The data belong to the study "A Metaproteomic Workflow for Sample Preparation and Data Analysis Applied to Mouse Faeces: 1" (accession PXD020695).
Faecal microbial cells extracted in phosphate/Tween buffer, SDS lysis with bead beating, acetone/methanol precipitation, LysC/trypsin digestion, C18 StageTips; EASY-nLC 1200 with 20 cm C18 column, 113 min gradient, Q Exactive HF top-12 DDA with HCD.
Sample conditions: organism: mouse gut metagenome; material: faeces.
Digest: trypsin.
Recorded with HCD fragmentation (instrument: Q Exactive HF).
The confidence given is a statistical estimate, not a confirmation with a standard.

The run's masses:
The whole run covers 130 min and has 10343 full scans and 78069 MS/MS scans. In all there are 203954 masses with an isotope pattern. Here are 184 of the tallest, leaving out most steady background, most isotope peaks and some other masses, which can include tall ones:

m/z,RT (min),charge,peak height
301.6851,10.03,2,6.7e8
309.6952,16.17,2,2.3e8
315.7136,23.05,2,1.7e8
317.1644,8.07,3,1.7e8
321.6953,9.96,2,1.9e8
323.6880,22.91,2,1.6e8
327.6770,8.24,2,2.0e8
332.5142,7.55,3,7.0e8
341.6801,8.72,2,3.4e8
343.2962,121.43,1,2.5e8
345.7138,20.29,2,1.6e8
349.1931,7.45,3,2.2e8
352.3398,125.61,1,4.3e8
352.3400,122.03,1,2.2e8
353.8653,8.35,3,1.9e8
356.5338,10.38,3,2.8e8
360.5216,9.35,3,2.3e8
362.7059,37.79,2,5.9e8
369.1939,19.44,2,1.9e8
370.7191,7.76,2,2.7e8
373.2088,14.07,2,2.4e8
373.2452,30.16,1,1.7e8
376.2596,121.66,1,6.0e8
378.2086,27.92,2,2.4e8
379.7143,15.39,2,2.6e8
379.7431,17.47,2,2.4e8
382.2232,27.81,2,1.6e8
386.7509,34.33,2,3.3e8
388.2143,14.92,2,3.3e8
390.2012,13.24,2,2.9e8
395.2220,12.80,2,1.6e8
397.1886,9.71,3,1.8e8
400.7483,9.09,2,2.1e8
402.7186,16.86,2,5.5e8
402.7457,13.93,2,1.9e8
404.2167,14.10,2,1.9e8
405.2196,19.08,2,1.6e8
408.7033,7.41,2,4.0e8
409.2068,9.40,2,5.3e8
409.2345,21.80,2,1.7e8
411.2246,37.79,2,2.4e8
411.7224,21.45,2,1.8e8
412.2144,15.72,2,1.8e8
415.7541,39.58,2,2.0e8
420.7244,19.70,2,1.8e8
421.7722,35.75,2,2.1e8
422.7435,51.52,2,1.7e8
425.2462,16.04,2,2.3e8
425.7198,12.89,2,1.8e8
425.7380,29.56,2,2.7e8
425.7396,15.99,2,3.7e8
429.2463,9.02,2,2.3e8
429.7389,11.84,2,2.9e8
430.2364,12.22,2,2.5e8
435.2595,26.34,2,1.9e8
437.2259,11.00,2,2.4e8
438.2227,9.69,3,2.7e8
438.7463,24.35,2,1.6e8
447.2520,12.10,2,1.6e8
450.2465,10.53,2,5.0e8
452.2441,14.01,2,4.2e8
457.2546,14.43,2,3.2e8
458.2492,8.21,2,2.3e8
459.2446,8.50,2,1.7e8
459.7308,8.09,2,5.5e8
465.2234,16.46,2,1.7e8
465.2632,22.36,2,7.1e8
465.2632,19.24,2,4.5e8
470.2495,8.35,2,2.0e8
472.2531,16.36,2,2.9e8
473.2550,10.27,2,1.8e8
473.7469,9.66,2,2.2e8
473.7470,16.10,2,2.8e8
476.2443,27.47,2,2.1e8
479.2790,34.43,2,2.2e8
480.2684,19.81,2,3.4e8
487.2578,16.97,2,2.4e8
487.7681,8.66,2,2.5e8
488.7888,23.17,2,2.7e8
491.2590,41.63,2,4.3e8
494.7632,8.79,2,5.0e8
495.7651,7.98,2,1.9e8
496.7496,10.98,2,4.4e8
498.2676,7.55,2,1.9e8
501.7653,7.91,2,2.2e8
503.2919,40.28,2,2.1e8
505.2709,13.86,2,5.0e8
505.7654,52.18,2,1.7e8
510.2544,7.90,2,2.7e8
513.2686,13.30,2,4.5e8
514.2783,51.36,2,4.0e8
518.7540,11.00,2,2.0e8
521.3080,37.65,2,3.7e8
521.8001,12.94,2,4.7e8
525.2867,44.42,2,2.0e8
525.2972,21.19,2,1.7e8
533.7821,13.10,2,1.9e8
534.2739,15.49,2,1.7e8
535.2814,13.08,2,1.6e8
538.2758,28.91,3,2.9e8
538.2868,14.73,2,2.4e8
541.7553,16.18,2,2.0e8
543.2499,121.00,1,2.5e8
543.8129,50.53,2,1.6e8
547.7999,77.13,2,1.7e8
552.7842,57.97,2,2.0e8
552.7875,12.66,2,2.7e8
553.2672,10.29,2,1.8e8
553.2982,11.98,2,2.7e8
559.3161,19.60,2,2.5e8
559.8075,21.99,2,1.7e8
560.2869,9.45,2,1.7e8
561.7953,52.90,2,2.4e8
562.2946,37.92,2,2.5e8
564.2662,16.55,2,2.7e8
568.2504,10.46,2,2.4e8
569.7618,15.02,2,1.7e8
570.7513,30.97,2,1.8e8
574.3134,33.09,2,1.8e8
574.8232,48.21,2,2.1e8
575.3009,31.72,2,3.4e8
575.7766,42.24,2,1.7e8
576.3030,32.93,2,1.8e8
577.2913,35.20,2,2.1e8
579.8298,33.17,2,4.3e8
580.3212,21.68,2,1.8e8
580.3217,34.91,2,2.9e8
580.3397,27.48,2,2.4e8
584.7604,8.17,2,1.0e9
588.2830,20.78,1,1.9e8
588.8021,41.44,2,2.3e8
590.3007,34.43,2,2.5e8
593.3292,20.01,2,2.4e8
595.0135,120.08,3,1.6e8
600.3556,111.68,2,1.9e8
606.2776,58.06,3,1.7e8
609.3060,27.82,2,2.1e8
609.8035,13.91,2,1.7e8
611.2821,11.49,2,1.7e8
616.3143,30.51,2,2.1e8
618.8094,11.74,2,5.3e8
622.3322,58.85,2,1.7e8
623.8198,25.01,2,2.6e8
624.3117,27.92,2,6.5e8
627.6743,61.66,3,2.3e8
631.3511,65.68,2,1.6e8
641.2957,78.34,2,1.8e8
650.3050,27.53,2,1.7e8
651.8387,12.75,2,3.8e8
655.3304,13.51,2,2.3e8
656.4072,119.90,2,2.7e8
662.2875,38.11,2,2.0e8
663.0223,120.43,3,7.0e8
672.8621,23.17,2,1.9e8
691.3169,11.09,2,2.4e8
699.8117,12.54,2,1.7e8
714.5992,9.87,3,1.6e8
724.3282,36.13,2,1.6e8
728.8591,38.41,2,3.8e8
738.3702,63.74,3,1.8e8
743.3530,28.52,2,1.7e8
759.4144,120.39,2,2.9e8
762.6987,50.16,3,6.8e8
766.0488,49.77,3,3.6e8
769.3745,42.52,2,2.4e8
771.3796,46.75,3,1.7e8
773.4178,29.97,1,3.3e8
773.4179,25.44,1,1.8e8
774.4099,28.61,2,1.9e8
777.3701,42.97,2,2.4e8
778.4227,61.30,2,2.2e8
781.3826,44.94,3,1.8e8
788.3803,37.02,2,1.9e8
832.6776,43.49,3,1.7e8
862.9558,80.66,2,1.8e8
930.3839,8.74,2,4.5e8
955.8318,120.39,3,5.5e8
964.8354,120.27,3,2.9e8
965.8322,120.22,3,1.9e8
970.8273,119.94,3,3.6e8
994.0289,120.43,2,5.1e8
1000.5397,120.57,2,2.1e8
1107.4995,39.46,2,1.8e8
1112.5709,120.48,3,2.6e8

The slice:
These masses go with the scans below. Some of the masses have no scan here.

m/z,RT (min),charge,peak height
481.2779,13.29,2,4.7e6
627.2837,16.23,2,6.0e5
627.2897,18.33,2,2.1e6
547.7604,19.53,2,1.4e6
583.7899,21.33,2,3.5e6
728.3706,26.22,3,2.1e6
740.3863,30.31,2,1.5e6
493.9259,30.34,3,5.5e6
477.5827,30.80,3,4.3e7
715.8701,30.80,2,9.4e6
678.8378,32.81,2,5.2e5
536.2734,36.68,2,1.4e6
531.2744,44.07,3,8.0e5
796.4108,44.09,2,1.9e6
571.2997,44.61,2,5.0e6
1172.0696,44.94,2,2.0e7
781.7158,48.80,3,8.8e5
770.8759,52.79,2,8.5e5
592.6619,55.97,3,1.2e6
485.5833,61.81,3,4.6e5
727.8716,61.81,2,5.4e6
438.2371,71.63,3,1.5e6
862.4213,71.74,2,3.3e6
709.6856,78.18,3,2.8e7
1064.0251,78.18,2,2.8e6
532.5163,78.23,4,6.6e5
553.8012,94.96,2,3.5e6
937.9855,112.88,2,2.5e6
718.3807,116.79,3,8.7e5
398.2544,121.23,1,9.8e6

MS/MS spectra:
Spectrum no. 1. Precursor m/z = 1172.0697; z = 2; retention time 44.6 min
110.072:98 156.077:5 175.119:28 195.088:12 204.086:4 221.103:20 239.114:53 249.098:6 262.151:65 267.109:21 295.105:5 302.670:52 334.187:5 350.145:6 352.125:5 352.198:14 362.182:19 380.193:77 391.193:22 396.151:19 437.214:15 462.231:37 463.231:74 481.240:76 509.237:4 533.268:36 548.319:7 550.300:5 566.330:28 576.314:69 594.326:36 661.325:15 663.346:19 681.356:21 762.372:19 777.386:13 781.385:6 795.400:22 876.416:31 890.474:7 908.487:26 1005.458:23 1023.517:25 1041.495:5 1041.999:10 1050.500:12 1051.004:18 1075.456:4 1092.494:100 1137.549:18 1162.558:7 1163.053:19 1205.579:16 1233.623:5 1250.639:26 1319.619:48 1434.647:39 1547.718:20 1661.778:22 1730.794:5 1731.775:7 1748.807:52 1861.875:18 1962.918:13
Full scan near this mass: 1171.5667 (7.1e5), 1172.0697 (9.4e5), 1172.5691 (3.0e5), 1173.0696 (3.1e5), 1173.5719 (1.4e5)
Peak assignments:
y1 +R 175.119
y2 +S 262.151
y3 +E 391.193
y4 +A 462.231
y19^2 1051.004
b3 +LEH 380.193
b4 +T 481.240
b5 +I 594.326
b6 +S 681.356
b7 +N 795.400
b8 +L 908.487
b9 +D 1023.517
b10 +N 1137.549
b19^2 1041.495
y19-H2O^2 1041.999
b3-H2O 362.182
b4-H2O 463.231
b5-H2O 576.314
b6-H2O 663.346
b7-H2O 777.386
b8-H2O 890.474
b14-NH3^2 781.385
a3 352.198
a5 566.330
int(HT-H2O) 221.103
int(HT) 239.114
int(EH-H2O) 249.098
int(EH) 267.109
immonium H 110.072
Call: LEHTISNLDNVVENTTTAESR
Probability: 0.90
Other possibilities: none

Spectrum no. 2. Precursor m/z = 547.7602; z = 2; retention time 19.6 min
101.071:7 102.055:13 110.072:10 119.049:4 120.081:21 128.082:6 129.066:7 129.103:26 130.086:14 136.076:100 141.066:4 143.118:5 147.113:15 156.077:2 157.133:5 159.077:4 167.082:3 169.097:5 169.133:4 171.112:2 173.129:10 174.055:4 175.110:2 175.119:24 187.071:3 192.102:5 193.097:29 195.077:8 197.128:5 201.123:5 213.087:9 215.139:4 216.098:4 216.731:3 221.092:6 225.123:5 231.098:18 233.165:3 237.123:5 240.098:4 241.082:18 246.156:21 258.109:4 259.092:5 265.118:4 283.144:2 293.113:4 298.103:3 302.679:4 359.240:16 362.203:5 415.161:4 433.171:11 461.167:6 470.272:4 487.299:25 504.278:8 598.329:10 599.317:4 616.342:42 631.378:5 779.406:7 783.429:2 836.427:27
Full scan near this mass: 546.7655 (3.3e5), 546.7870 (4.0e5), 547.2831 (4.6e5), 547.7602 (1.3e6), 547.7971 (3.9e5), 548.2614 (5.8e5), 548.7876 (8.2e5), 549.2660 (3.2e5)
Peak assignments:
y1 +R 175.119
y2 +A 246.156
y3 +I 359.240
y4 +Q 487.299
y5 +E 616.342
y6 +Y 779.406
y7 +G 836.427
b2 +EE 259.092
y4-NH3 470.272
y5-H2O 598.329
y5-NH3 599.317
b2-H2O 241.082
b3-H2O 298.103
b4-H2O 461.167
a1 102.055
a2 231.098
int(EG-CO) 159.077
int(EG) 187.071
int(GY-CO) 193.097
int(GY) 221.092
int(EQ-H2O) 240.098
int(EQ) 258.109
int(YE-CO) 265.118
int(YE) 293.113
immonium Q 101.071
immonium Y 136.076
Call: EEGYEQIAR
Probability: 0.99
Other possibilities: none

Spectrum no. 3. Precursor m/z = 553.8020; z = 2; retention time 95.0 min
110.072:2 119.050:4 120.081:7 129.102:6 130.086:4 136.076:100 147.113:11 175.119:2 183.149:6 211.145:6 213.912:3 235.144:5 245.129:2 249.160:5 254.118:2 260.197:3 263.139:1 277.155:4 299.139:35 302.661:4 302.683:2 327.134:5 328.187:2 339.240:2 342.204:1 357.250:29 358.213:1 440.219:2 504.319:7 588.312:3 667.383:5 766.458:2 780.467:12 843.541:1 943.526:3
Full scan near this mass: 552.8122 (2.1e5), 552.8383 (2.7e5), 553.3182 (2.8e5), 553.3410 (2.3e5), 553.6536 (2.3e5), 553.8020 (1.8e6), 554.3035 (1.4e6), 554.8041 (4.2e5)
Peak assignments:
y1 +K 147.113
y2 +L 260.197
y3 +P 357.250
y4 +F 504.319
y5 +Y 667.383
y6 +L 780.467
y7 +Y 943.526
b2 +YY 327.134
b3 +L 440.219
y1-H2O 129.102
y1-NH3 130.086
y3-H2O 339.240
a2 299.139
int(PL-CO) 183.149
int(PL) 211.145
int(FP) 245.129
int(YL-CO) 249.160
int(YL) 277.155
int(FPL) 358.213
immonium F 120.081
immonium Y 136.076
Call: YYLYFPLK
Probability: 0.99
Other possibilities: none

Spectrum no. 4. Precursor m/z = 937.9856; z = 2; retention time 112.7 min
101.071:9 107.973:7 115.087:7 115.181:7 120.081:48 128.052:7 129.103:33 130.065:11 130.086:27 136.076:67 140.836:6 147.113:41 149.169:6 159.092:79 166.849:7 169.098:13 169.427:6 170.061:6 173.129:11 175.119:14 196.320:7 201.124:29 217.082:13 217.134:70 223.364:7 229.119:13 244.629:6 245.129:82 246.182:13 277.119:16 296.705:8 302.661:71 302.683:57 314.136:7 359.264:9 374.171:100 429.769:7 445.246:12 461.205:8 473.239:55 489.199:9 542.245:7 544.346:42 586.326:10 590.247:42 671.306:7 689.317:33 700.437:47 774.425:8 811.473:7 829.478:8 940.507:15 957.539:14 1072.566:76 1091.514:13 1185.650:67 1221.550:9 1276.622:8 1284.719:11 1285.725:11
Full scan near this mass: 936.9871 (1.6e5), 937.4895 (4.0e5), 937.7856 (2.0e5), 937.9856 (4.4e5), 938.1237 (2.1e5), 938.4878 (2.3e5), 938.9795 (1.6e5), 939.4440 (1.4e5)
Peak assignments:
y1 +K 147.113
y2 +V 246.182
y3 +L 359.264
y5 +GQ 544.346
y7 +GV 700.437
y8 +E 829.478
y9 +Q 957.539
y10 +D 1072.566
y11 +L 1185.650
y12 +V 1284.719
b2 +TD 217.082
b3 +P 314.136
b4 +F 461.205
b5 +E 590.247
b6 +V 689.317
y1-H2O 129.103
y1-NH3 130.086
y8-H2O 811.473
y9-NH3 940.507
b6-H2O 671.306
int(PFE) 374.171
int(PFEV) 473.239
int(DPFE) 489.199
int(PFEVL) 586.326
immonium Q 101.071
immonium F 120.081
y12 iso1 1285.725
Call: TDPFEVLDQEGVGQLVK isolated at M+1
Probability: 0.99
Other possibilities: none

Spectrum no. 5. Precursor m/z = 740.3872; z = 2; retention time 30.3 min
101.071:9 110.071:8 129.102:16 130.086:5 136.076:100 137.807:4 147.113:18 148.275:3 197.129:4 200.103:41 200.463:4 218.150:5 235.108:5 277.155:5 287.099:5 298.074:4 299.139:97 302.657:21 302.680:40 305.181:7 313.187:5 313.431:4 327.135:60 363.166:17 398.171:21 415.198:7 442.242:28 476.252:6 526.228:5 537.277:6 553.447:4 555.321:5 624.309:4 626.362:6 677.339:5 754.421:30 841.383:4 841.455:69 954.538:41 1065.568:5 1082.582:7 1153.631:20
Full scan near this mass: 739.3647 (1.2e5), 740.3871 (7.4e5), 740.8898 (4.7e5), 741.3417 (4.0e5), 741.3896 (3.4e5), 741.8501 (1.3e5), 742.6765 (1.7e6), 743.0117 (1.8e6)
Peak assignments:
y1 +K 147.113
y2 +A 218.150
y3 +S 305.181
y4 +H 442.242
y5 +I 555.321
y6 +A 626.362
y8 +GA 754.421
y9 +S 841.455
y10 +L 954.538
y12 +AQ 1153.631
b2 +YY 327.135
b3 +A 398.171
b4 +Q 526.228
y1-H2O 129.102
y1-NH3 130.086
y11-NH3 1065.568
a2 299.139
int(AQ) 200.103
int(YA) 235.108
int(AQL) 313.187
int(YAQ) 363.166
int(YAQL) 476.252
immonium Q 101.071
immonium H 110.071
immonium Y 136.076
Call: YYAQLSGAAIHSAK
Probability: 0.99
Other possibilities: none

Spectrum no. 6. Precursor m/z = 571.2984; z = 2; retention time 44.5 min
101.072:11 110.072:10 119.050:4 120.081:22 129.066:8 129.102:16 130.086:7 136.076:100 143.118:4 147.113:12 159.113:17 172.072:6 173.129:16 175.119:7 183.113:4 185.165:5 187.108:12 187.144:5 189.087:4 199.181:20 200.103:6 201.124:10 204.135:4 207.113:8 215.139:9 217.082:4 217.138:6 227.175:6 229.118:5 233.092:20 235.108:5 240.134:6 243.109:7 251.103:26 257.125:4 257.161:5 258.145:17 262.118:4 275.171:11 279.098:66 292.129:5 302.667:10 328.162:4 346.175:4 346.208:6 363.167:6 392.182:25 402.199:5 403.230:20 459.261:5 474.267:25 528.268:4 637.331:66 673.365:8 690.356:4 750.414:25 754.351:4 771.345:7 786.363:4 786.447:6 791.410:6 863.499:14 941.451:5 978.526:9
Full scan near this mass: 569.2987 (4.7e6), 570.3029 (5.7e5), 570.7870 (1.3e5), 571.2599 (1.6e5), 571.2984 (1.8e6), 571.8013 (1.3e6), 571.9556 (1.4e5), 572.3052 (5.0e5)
Peak assignments:
y1 +K 147.113
y2 +Q 275.171
y3 +A 346.208
y4 +G 403.230
y5 +A 474.267
y6 +Y 637.331
y7 +I 750.414
y8 +L 863.499
y9 +D 978.526
b2 +YD 279.098
b3 +L 392.182
y1-H2O 129.102
y1-NH3 130.086
y2-H2O 257.161
y2-NH3 258.145
a2 251.103
int(AG) 129.066
int(LI-CO) 199.181
int(AQ) 200.103
int(DL-CO) 201.124
int(YA-CO) 207.113
int(LI) 227.175
int(DL) 229.118
int(YA) 235.108
int(GAQ) 257.125
int(YAG) 292.129
int(AGAQ) 328.162
int(YAGA) 363.167
immonium Q 101.072
immonium Y 136.076
Call: YDLIYAGAQK
Probability: 0.99
Other possibilities: none

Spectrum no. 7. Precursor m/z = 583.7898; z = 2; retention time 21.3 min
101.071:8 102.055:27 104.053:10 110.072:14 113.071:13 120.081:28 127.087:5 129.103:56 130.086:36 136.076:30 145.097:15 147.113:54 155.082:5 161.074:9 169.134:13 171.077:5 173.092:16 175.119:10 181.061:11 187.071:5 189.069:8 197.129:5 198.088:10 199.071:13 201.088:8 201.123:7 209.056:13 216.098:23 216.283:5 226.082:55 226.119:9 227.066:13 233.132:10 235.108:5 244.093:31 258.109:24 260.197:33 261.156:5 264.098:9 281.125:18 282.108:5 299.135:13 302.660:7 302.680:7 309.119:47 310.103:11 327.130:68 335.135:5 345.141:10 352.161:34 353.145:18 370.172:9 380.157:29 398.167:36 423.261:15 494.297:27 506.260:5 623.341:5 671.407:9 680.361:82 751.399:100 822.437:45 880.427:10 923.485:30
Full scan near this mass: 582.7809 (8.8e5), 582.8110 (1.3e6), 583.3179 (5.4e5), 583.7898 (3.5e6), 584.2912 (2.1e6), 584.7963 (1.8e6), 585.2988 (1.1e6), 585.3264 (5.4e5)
Peak assignments:
y1 +K 147.113
y2 +L 260.197
y3 +Y 423.261
y4 +A 494.297
y5 +E 623.341
y6 +G 680.361
y7 +A 751.399
y8 +A 822.437
y9 +T 923.485
b2 +EN 244.093
b3 +T 345.141
y1-H2O 129.103
y1-NH3 130.086
b2-H2O 226.082
b2-NH3 227.066
b3-H2O 327.130
b4-H2O 398.167
a1 102.055
a2 216.098
int(TA-CO) 145.097
int(TA-H2O) 155.082
int(TA) 173.092
int(GE) 187.071
int(EA) 201.088
int(AY) 235.108
int(AGE) 258.109
immonium Y 136.076
Call: ENTAAGEAYLK
Probability: 0.99
Other possibilities: none

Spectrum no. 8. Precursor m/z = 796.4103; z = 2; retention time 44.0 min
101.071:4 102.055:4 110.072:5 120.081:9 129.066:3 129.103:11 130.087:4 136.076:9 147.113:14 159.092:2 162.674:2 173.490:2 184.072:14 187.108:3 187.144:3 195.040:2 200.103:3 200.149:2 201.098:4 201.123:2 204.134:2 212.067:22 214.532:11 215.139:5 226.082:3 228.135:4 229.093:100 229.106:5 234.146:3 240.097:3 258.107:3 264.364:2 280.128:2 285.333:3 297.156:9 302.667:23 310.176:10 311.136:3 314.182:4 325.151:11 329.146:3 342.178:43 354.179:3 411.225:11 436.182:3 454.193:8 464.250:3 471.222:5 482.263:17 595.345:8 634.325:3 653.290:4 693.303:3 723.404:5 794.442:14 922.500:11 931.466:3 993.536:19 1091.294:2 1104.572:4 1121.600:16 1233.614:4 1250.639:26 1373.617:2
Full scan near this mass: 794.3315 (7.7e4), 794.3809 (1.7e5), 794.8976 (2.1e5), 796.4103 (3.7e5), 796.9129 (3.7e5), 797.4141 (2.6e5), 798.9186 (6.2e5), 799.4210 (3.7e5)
Peak assignments:
y1 +K 147.113
y2 +Y 310.176
y3 +T 411.225
y4 +A 482.263
y5 +I 595.345
y6 +Q 723.404
y7 +A 794.442
y8 +Q 922.500
y9 +A 993.536
y10 +Q 1121.600
y11 +E 1250.639
b2 +NN 229.093
b3 +I 342.178
b4 +E 471.222
y1-H2O 129.103
y1-NH3 130.087
y4-H2O 464.250
y10-NH3 1104.572
y11-NH3 1233.614
b2-NH3 212.067
b3-NH3 325.151
b4-NH3 454.193
b6-NH3 653.290
a2 201.098
a3 314.182
int(QA) 200.103
int(NI) 228.135
int(EQ-H2O) 240.097
int(EQ) 258.107
int(EQA-H2O) 311.136
int(EQA) 329.146
immonium Q 101.071
immonium E 102.055
immonium Y 136.076
Call: NNIEQAQAQIATYK
Probability: 0.99
Other possibilities: none

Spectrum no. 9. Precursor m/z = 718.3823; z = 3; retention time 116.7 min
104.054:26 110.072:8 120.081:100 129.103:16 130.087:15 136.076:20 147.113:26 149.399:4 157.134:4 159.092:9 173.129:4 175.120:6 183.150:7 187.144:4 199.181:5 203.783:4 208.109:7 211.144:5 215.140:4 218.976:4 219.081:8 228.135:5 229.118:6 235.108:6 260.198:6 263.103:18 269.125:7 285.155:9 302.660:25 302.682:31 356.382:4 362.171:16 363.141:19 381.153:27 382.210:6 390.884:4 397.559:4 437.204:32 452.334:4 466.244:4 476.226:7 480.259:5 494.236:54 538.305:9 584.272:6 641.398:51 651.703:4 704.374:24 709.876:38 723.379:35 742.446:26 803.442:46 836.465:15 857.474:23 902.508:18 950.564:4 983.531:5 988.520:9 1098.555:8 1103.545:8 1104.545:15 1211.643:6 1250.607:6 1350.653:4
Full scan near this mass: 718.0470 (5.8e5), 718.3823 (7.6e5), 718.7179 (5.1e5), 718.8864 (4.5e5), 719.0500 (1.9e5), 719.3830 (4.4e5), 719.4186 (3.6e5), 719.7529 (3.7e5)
Peak assignments:
y1 +K 147.113
y2 +L 260.198
y3^2 +L 187.144
y6 +PGN 641.398
y7 +T 742.446
y8 +D 857.474
y9 +M 988.520
y10 +D 1103.545
y11 +F 1250.607
b3 +ENH 381.153
b4 +L 494.236
b6 +PI 704.374
b7 +V 803.442
b8 +V 902.508
y1-H2O 129.103
y1-NH3 130.087
b3-H2O 363.141
b4-H2O 476.226
a4 466.244
int(LP-CO) 183.150
int(LP) 211.144
int(NL) 228.135
int(FD-CO) 235.108
int(FD) 263.103
int(PGN) 269.125
int(GNL) 285.155
int(VFD) 362.171
int(PGNL) 382.210
immonium M 104.054
immonium H 110.072
immonium F 120.081
y10 iso1 1104.545
Call: ENHLPIVVFDMDTPGNLLK isolated at M+1
Probability: 0.99
Other possibilities: none

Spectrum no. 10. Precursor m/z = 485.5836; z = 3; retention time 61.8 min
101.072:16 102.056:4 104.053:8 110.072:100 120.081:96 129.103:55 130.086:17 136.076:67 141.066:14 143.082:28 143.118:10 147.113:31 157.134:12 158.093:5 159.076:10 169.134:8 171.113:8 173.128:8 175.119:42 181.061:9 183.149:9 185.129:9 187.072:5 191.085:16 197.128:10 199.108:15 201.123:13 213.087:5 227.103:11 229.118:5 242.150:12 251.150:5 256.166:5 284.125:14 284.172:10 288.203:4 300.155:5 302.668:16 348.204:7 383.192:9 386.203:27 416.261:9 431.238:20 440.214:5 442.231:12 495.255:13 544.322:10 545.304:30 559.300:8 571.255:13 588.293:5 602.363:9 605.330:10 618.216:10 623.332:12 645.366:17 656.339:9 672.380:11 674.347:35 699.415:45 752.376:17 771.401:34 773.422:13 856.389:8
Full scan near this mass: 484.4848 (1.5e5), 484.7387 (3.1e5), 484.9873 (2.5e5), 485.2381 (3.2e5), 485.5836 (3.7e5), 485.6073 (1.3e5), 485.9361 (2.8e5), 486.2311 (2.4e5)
Peak assignments:
y1 +R 175.119
y2 +L 288.203
y3 +Q 416.261
y4 +E 545.304
y5 +E 674.347
y6 +P 771.401
y6^2 386.203
b6 571.255
y1-NH3 158.093
y5-H2O 656.339
immonium Q 101.072
immonium E 102.056
immonium M 104.053
Call: MPDAVGIPEEQLR
Probability: 0.99
Other possibilities: none

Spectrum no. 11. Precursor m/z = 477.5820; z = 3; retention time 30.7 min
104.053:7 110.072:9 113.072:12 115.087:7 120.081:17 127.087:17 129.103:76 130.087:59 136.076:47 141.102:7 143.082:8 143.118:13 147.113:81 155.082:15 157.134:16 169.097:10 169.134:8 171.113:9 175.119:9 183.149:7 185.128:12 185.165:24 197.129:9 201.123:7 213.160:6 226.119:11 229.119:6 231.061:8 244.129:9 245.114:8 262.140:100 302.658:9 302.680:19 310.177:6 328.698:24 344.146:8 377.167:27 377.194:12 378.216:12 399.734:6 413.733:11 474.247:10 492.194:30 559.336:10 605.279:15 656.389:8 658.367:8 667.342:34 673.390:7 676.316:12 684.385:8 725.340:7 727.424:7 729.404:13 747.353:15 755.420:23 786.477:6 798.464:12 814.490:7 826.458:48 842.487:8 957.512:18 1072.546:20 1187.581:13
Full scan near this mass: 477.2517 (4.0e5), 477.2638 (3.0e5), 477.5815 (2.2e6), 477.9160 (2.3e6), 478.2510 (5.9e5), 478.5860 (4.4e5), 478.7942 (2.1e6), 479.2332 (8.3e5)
Peak assignments:
y1 +K 147.113
y2 +D 262.140
y3 +D 377.167
y4 +D 492.194
y5 +I 605.279
y6 +A 676.316
y7 +A 747.353
y12^2 667.342
b2 +PG 155.082
b4 +YR 474.247
b6 +PI 684.385
b7 +A 755.420
b7^2 378.216
b8 +A 826.458
b8^2 413.733
y1-H2O 129.103
y1-NH3 130.087
y2-H2O 244.129
y2-NH3 245.114
a2 127.087
a6 656.389
a7 727.424
a8 798.464
int(AA-CO) 115.087
int(AA) 143.082
int(IA-CO) 157.134
int(IA) 185.128
int(ID-CO) 201.123
int(ID) 229.119
int(DD) 231.061
int(IDD) 344.146
int(GYR) 377.194
immonium Y 136.076
Call: PGYRPIAAIDDDK
Probability: 0.99
Other possibilities: none

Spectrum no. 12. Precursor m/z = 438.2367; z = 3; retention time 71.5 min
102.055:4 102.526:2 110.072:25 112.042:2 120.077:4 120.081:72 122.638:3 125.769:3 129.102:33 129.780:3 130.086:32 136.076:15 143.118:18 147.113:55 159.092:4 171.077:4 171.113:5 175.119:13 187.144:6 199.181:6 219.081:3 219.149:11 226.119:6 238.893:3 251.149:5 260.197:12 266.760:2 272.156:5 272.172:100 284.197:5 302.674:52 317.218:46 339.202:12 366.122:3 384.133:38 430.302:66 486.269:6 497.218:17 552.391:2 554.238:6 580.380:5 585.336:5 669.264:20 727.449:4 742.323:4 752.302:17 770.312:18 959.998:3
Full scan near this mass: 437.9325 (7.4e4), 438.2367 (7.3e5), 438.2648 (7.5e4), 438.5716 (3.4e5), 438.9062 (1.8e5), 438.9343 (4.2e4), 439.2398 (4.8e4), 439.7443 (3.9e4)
Peak assignments:
y1 +K 147.113
y2 +I 260.197
y3 +G 317.218
y4 +I 430.302
b3 +DMH 384.133
b4 +I 497.218
b5 +G 554.238
b6 +D 669.264
b7 +T 770.312
y1-H2O 129.102
y1-NH3 130.086
b3-H2O 366.122
b7-H2O 752.302
a2 219.081
a7 742.323
int(IG-CO) 143.118
int(IG) 171.113
int(HI) 251.149
int(IIG) 284.197
immonium H 110.072
Call: DMHIGDTIIGIK
Probability: 0.99
Other possibilities: none

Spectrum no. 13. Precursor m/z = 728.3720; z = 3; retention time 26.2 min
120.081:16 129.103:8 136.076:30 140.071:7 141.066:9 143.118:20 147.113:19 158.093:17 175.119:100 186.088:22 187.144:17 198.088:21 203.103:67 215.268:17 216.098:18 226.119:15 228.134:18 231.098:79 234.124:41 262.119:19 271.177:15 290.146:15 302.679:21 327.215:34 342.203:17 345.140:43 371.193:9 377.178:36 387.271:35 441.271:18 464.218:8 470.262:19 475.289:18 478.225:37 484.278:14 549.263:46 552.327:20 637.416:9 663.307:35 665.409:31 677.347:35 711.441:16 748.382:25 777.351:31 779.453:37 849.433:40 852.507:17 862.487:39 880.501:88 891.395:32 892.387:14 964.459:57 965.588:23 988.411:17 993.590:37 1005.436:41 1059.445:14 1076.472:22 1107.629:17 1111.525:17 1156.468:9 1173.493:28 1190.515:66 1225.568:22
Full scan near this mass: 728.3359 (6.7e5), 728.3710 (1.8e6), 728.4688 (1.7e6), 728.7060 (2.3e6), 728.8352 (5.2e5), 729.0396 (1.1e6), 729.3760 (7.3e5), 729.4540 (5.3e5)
Peak assignments:
y1 +R 175.119
y2 +D 290.146
y3 +S 377.178
y4 +T 478.225
y5 +A 549.263
y6 +N 663.307
y7 +N 777.351
y8 +N 891.395
y9 +N 1005.436
y10 +A 1076.472
y11 +N 1190.515
b3 +GIR 327.215
b5 +PQ 552.327
b6 +I 665.409
b7 +N 779.453
b8 +T 880.501
b9 +I 993.590
b10 +N 1107.629
y1-NH3 158.093
y9-NH3 988.411
y10-NH3 1059.445
y11-NH3 1173.493
b8-H2O 862.487
a2 143.118
a6 637.416
a8 852.507
a9 965.588
int(NA) 186.088
int(NT-H2O) 198.088
int(NT) 216.098
int(PQ) 226.119
int(IN) 228.134
Call: GIRPQINTINANNNNATSDR
Probability: 0.99
Other possibilities: none

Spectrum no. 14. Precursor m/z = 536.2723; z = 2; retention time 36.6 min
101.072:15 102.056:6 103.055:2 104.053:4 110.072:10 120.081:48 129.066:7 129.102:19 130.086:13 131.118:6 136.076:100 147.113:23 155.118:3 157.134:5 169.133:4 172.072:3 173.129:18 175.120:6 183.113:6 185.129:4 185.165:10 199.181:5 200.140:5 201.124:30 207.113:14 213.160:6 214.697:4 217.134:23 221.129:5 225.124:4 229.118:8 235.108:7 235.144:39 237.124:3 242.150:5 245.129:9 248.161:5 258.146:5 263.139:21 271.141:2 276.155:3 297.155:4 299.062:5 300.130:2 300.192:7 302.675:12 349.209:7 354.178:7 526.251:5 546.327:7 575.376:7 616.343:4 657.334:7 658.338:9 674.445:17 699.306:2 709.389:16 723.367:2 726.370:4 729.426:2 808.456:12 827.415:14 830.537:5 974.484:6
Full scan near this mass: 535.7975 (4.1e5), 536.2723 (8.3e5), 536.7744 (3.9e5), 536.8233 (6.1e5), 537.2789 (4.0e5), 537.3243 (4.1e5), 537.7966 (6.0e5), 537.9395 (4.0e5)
Peak assignments: none made
Call: no peptide assigned

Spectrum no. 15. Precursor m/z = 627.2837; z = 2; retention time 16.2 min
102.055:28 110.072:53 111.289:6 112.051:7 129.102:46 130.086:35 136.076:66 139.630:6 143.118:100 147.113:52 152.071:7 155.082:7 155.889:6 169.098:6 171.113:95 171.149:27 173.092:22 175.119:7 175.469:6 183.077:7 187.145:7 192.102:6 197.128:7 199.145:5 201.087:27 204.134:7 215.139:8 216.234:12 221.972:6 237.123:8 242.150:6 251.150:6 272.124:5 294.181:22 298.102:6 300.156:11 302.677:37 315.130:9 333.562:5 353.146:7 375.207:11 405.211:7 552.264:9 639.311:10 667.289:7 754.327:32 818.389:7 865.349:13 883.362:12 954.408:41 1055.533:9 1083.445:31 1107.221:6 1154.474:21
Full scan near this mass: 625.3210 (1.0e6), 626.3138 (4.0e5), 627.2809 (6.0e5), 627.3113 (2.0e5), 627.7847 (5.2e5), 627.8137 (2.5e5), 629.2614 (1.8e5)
Peak assignments:
y1 +K 147.113
y2 +F 294.181
y4 +EE 552.264
y5 +D 667.289
y6 +S 754.327
y7 +E 883.362
y8 +A 954.408
y9 +E 1083.445
y10 +A 1154.474
b2 +VA 171.113
b3 +E 300.156
y1-H2O 129.102
y1-NH3 130.086
y3-H2O 405.211
y7-H2O 865.349
a2 143.118
int(AE-CO) 173.092
int(AE-H2O) 183.077
int(AE) 201.087
int(AEA) 272.124
immonium E 102.055
Call: VAEAESDEEFK
Probability: 0.99
Other possibilities: none

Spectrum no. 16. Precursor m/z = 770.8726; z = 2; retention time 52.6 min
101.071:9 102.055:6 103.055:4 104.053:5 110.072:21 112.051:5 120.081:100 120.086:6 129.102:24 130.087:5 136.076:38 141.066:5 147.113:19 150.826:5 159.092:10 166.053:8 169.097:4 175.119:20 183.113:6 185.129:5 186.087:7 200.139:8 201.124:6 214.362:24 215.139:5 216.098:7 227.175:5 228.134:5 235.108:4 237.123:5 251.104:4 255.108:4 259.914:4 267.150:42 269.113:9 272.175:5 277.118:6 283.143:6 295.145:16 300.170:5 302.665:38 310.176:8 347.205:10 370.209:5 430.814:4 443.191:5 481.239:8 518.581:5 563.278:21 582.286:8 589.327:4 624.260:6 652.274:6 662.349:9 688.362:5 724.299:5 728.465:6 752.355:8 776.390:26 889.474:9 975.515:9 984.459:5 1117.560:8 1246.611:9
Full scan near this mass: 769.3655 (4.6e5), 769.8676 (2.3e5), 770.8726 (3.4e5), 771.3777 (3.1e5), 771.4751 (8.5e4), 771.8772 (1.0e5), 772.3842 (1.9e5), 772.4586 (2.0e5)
Peak assignments:
y1 +R 175.119
y3 +TA 347.205
y5 +SE 563.278
y6 +V 662.349
y7 +N 776.390
y8 +L 889.474
y10 +NN 1117.560
y11 +E 1246.611
b2 +FF 295.145
b5 +ENN 652.274
a2 267.150
immonium E 102.055
immonium F 120.081
Call: FFENNLNVSETAR
Probability: 0.99
Other possibilities: none

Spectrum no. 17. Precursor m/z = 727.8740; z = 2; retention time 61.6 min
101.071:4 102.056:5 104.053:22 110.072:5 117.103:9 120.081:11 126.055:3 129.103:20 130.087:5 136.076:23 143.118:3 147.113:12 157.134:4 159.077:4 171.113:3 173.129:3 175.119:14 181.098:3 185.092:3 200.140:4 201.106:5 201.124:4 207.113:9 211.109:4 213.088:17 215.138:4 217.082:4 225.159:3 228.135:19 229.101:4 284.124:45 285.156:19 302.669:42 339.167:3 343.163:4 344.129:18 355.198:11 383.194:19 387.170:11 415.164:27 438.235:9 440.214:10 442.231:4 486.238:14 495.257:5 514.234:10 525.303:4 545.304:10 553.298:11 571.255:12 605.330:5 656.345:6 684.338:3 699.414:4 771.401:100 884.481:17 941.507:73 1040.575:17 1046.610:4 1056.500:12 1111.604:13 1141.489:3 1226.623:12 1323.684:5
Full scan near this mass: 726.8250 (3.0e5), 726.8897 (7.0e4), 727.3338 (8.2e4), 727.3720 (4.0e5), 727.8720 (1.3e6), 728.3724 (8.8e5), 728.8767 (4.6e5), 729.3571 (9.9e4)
Same neutral mass as scan 10, at another charge and at about the same time. The peaks in common include scan 10's b6, y1, y4 and y6.
Peak assignments:
y1 +R 175.119
y4 +EQL 545.304
y6 +PE 771.401
y7 +I 884.481
y8 +G 941.507
y9 +V 1040.575
y10 +A 1111.604
y12 +PD 1323.684
b2 +MP 229.101
b3 +D 344.129
b4 +A 415.164
b5 +V 514.234
b6 +G 571.255
b7 +I 684.338
a2 201.106
a4 387.170
a5 486.238
a7 656.345
int(AV-CO) 143.118
int(AV) 171.113
int(PD-CO) 185.092
int(PD) 213.088
int(AVG) 228.135
int(PDA) 284.124
int(DAVG) 343.163
int(PDAV) 383.194
int(PDAVG) 440.214
int(PDAVGI) 553.298
immonium Q 101.071
immonium E 102.056
immonium M 104.053
Call: MPDAVGIPEEQLR
Probability: 0.99
Other possibilities: none

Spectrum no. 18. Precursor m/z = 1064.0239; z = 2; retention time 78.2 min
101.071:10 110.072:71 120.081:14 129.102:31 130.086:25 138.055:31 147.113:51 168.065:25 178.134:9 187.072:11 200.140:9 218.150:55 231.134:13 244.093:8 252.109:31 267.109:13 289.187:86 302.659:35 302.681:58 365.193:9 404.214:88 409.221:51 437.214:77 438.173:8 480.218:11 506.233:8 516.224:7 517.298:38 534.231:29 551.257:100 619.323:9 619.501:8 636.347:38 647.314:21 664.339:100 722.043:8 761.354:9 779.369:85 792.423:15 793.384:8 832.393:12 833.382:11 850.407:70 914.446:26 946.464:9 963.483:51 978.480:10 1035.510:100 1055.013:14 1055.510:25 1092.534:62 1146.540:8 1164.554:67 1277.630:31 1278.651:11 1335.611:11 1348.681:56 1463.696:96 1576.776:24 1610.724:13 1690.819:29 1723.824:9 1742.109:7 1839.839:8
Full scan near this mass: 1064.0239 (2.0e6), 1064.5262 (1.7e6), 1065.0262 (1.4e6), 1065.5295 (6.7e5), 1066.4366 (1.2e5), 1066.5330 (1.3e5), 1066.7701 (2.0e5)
Peak assignments:
y1 +K 147.113
y2 +A 218.150
y3 +A 289.187
y4 +D 404.214
y5 +I 517.298
y7 +QF 792.423
y9 +GE 978.480
y10 +G 1035.510
y11 +E 1164.554
y12 +L 1277.630
y13 +A 1348.681
y15 +ID 1576.776
y16 +N 1690.819
y17^2 +H 914.446
b4 437.214
b5 +N 551.257
b6 +I 664.339
b7 +D 779.369
b8 +A 850.407
b9 +L 963.483
b10 +E 1092.534
b13 +GGE 1335.611
b15 +QF 1610.724
b16 +I 1723.824
y1-H2O 129.102
y1-NH3 130.086
y2-H2O 200.140
y11-H2O 1146.540
b5-NH3 534.231
b6-NH3 647.314
b7-H2O 761.354
b8-H2O 832.393
b8-NH3 833.382
b9-NH3 946.464
a4 409.221
a6 636.347
prec-H2O^2 1055.013
prec-NH3^2 1055.510
int(GE) 187.072
int(EGG) 244.093
int(HN) 252.109
int(EH) 267.109
int(HNI) 365.193
int(GEHN) 438.173
int(HNID) 480.218
immonium Q 101.071
immonium H 110.072
immonium F 120.081
Call: LGEHNIDALEGGEQFIDAAK
Probability: 0.99
Other possibilities: none

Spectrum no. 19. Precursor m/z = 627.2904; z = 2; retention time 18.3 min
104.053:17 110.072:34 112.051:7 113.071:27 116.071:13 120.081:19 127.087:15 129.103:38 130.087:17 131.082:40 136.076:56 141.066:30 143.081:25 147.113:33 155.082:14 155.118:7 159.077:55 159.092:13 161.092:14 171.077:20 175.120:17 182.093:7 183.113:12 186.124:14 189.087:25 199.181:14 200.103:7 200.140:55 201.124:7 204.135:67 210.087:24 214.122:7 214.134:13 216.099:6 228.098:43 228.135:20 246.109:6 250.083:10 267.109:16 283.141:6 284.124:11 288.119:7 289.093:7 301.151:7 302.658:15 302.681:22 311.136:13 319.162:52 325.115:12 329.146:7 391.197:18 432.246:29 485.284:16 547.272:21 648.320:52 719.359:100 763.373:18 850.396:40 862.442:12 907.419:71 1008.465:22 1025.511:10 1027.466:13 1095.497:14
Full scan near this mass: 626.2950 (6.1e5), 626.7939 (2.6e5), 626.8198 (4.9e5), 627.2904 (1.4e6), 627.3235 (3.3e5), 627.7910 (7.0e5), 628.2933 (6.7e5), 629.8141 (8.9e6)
Peak assignments:
y1 +K 147.113
y2 +G 204.135
y3 +D 319.162
y4 +I 432.246
y5 +D 547.272
y6 +T 648.320
y7 +A 719.359
y8 +M 850.396
y9 +G 907.419
y10 +T 1008.465
y11 +S 1095.497
b2 +GT 159.077
b3 +S 246.109
y1-H2O 129.103
y1-NH3 130.087
y2-H2O 186.124
y3-H2O 301.151
b2-H2O 141.066
b3-H2O 228.098
b4-H2O 329.146
a2 131.082
int(TS-CO) 161.092
int(TS-H2O) 171.077
int(TS) 189.087
int(ATD) 288.119
immonium M 104.053
Call: GTSTGMATDIDGK
Probability: 0.99
Other possibilities: none

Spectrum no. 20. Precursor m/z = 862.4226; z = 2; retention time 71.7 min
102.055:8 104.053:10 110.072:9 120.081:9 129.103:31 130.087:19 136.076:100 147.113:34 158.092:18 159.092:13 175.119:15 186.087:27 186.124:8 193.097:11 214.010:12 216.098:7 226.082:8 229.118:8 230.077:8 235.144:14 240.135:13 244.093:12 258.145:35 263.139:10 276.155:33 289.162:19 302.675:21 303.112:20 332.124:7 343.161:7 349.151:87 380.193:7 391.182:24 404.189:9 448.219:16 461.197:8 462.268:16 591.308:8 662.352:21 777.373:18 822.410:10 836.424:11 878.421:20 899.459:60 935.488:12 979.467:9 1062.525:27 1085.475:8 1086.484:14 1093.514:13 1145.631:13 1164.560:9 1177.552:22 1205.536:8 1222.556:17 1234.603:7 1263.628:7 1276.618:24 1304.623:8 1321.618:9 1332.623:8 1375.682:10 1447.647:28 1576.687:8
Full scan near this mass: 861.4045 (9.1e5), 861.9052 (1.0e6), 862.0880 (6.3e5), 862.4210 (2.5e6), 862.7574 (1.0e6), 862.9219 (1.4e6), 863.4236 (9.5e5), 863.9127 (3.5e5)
Peak assignments:
y1 +R 175.119
y2 +N 289.162
y3 +D 404.189
y8 899.459
y9 +Y 1062.525
y10 +D 1177.552
y11 +V 1276.618
y12 +V 1375.682
b2 +NA 186.087
b3 +Y 349.151
b4 +V 448.219
b3-NH3 332.124
a2 158.092
immonium Y 136.076
Call: NAYVVDYPVALDDNR
Probability: 0.99
Other possibilities: none

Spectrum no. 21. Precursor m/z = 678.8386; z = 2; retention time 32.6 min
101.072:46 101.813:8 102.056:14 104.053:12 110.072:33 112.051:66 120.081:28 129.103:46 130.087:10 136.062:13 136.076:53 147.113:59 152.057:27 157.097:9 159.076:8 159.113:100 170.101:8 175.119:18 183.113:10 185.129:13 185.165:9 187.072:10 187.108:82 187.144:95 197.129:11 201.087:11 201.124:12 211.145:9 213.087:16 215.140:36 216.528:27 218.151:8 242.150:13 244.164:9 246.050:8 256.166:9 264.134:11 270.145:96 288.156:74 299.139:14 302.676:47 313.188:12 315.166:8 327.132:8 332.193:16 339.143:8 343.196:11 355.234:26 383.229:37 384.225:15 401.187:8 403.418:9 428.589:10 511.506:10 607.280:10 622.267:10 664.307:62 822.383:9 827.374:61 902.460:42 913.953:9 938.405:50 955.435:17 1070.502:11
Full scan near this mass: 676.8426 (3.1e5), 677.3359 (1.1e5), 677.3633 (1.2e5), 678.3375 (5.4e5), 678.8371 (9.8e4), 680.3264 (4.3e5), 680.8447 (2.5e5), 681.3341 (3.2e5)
Peak assignments:
y1 +K 147.113
y2 +A 218.151
y3 +N 332.193
y7 664.307
y8 +Y 827.374
y9 +Q 955.435
b2 +SV 187.108
b3 +T 288.156
y1-H2O 129.103
y1-NH3 130.087
y2-NH3 201.124
y3-NH3 315.166
y9-NH3 938.405
b3-H2O 270.145
b4-H2O 383.229
a2 159.113
int(TI-CO) 187.144
int(TI-H2O) 197.129
int(TI) 215.140
int(IQ) 242.150
int(TIQ) 343.196
immonium Q 101.072
immonium M 104.053
immonium Y 136.076
Call: SVTIQYGGSMNAK isolated at M+1
Probability: 0.99
Other possibilities: none

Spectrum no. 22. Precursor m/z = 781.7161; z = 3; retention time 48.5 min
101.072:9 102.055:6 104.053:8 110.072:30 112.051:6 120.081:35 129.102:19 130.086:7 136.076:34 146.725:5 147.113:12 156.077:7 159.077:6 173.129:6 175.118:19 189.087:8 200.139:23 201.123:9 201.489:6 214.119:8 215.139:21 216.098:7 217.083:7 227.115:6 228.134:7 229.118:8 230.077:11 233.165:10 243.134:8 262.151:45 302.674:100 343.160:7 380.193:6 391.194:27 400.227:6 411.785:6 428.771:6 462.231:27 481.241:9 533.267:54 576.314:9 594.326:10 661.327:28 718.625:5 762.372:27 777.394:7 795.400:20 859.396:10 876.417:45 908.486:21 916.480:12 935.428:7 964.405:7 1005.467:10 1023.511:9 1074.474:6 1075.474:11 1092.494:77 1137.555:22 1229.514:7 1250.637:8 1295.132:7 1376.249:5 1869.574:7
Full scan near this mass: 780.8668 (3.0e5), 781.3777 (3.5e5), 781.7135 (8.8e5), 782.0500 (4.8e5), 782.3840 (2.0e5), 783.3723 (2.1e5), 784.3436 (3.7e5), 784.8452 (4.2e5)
Same neutral mass as scan 1, at another charge, but 4 min later. The peaks in common include that scan's b7, b8, b9, b10, y1, y2, y3 and y4.
Peak assignments:
y1 +R 175.118
y2 +S 262.151
y3 +E 391.194
y4 +A 462.231
b2 +LE 243.134
b3 +H 380.193
b4 +T 481.241
b5 +I 594.326
b7 +SN 795.400
b8 +L 908.486
b9 +D 1023.511
b10 +N 1137.555
b5-H2O 576.314
b7-H2O 777.394
a2 215.139
int(NLD) 343.160
immonium E 102.055
immonium H 110.072
Call: LEHTISNLDNVVENTTTAESR
Probability: 0.90
Other possibilities: none

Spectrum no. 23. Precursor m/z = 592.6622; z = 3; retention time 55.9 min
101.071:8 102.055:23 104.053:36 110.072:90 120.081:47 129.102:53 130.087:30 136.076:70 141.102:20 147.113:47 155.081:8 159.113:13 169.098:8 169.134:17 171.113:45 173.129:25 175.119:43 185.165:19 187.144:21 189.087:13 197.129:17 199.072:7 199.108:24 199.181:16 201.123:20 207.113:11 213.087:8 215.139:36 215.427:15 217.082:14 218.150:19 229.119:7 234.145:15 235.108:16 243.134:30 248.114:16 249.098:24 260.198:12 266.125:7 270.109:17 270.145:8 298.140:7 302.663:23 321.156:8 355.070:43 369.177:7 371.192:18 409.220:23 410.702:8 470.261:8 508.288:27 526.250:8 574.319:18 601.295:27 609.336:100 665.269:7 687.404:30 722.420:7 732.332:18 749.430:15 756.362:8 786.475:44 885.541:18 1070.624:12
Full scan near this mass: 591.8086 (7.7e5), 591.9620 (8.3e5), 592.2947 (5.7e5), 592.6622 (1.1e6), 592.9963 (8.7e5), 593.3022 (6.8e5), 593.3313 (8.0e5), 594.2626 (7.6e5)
Peak assignments:
y1 +K 147.113
y2 +A 218.150
y3^2 +V 159.113
y5 +EQ 574.319
y6 +L 687.404
y7 +V 786.475
y8 +V 885.541
y10 +NA 1070.624
b2 +TP 199.108
b3 +A 270.145
b8^2 410.702
y1-H2O 129.102
y1-NH3 130.087
y2-NH3 201.123
a2 171.113
int(PAE) 298.140
int(PAEA) 369.177
int(LEQ) 371.192
int(VLEQ) 470.261
immonium Q 101.071
immonium E 102.055
immonium H 110.072
Call: TPAEAVHNAVVLEQVAK
Probability: 0.99
Other possibilities: none

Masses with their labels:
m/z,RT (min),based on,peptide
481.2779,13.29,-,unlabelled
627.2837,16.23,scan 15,VAEAESDEEFK
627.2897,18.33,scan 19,GTSTGMATDIDGK
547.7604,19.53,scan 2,EEGYEQIAR
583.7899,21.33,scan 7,ENTAAGEAYLK
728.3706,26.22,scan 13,GIRPQINTINANNNNATSDR
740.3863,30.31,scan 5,YYAQLSGAAIHSAK
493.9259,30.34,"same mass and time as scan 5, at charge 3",YYAQLSGAAIHSAK
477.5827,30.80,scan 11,PGYRPIAAIDDDK
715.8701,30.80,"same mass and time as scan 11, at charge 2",PGYRPIAAIDDDK
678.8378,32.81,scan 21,SVTIQYGGSMNAK isolated at M+1
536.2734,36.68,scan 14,unlabelled
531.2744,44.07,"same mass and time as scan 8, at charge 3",NNIEQAQAQIATYK
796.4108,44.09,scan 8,NNIEQAQAQIATYK
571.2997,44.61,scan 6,YDLIYAGAQK
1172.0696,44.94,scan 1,LEHTISNLDNVVENTTTAESR
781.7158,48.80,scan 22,LEHTISNLDNVVENTTTAESR
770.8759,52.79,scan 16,FFENNLNVSETAR
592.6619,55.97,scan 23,TPAEAVHNAVVLEQVAK
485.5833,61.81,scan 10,MPDAVGIPEEQLR
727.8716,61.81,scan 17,MPDAVGIPEEQLR
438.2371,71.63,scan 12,DMHIGDTIIGIK
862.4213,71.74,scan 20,NAYVVDYPVALDDNR
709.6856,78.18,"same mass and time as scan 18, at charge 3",LGEHNIDALEGGEQFIDAAK
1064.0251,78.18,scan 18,LGEHNIDALEGGEQFIDAAK
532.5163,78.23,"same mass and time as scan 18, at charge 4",LGEHNIDALEGGEQFIDAAK
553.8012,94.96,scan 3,YYLYFPLK
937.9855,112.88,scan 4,TDPFEVLDQEGVGQLVK isolated at M+1
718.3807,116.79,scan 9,ENHLPIVVFDMDTPGNLLK isolated at M+1
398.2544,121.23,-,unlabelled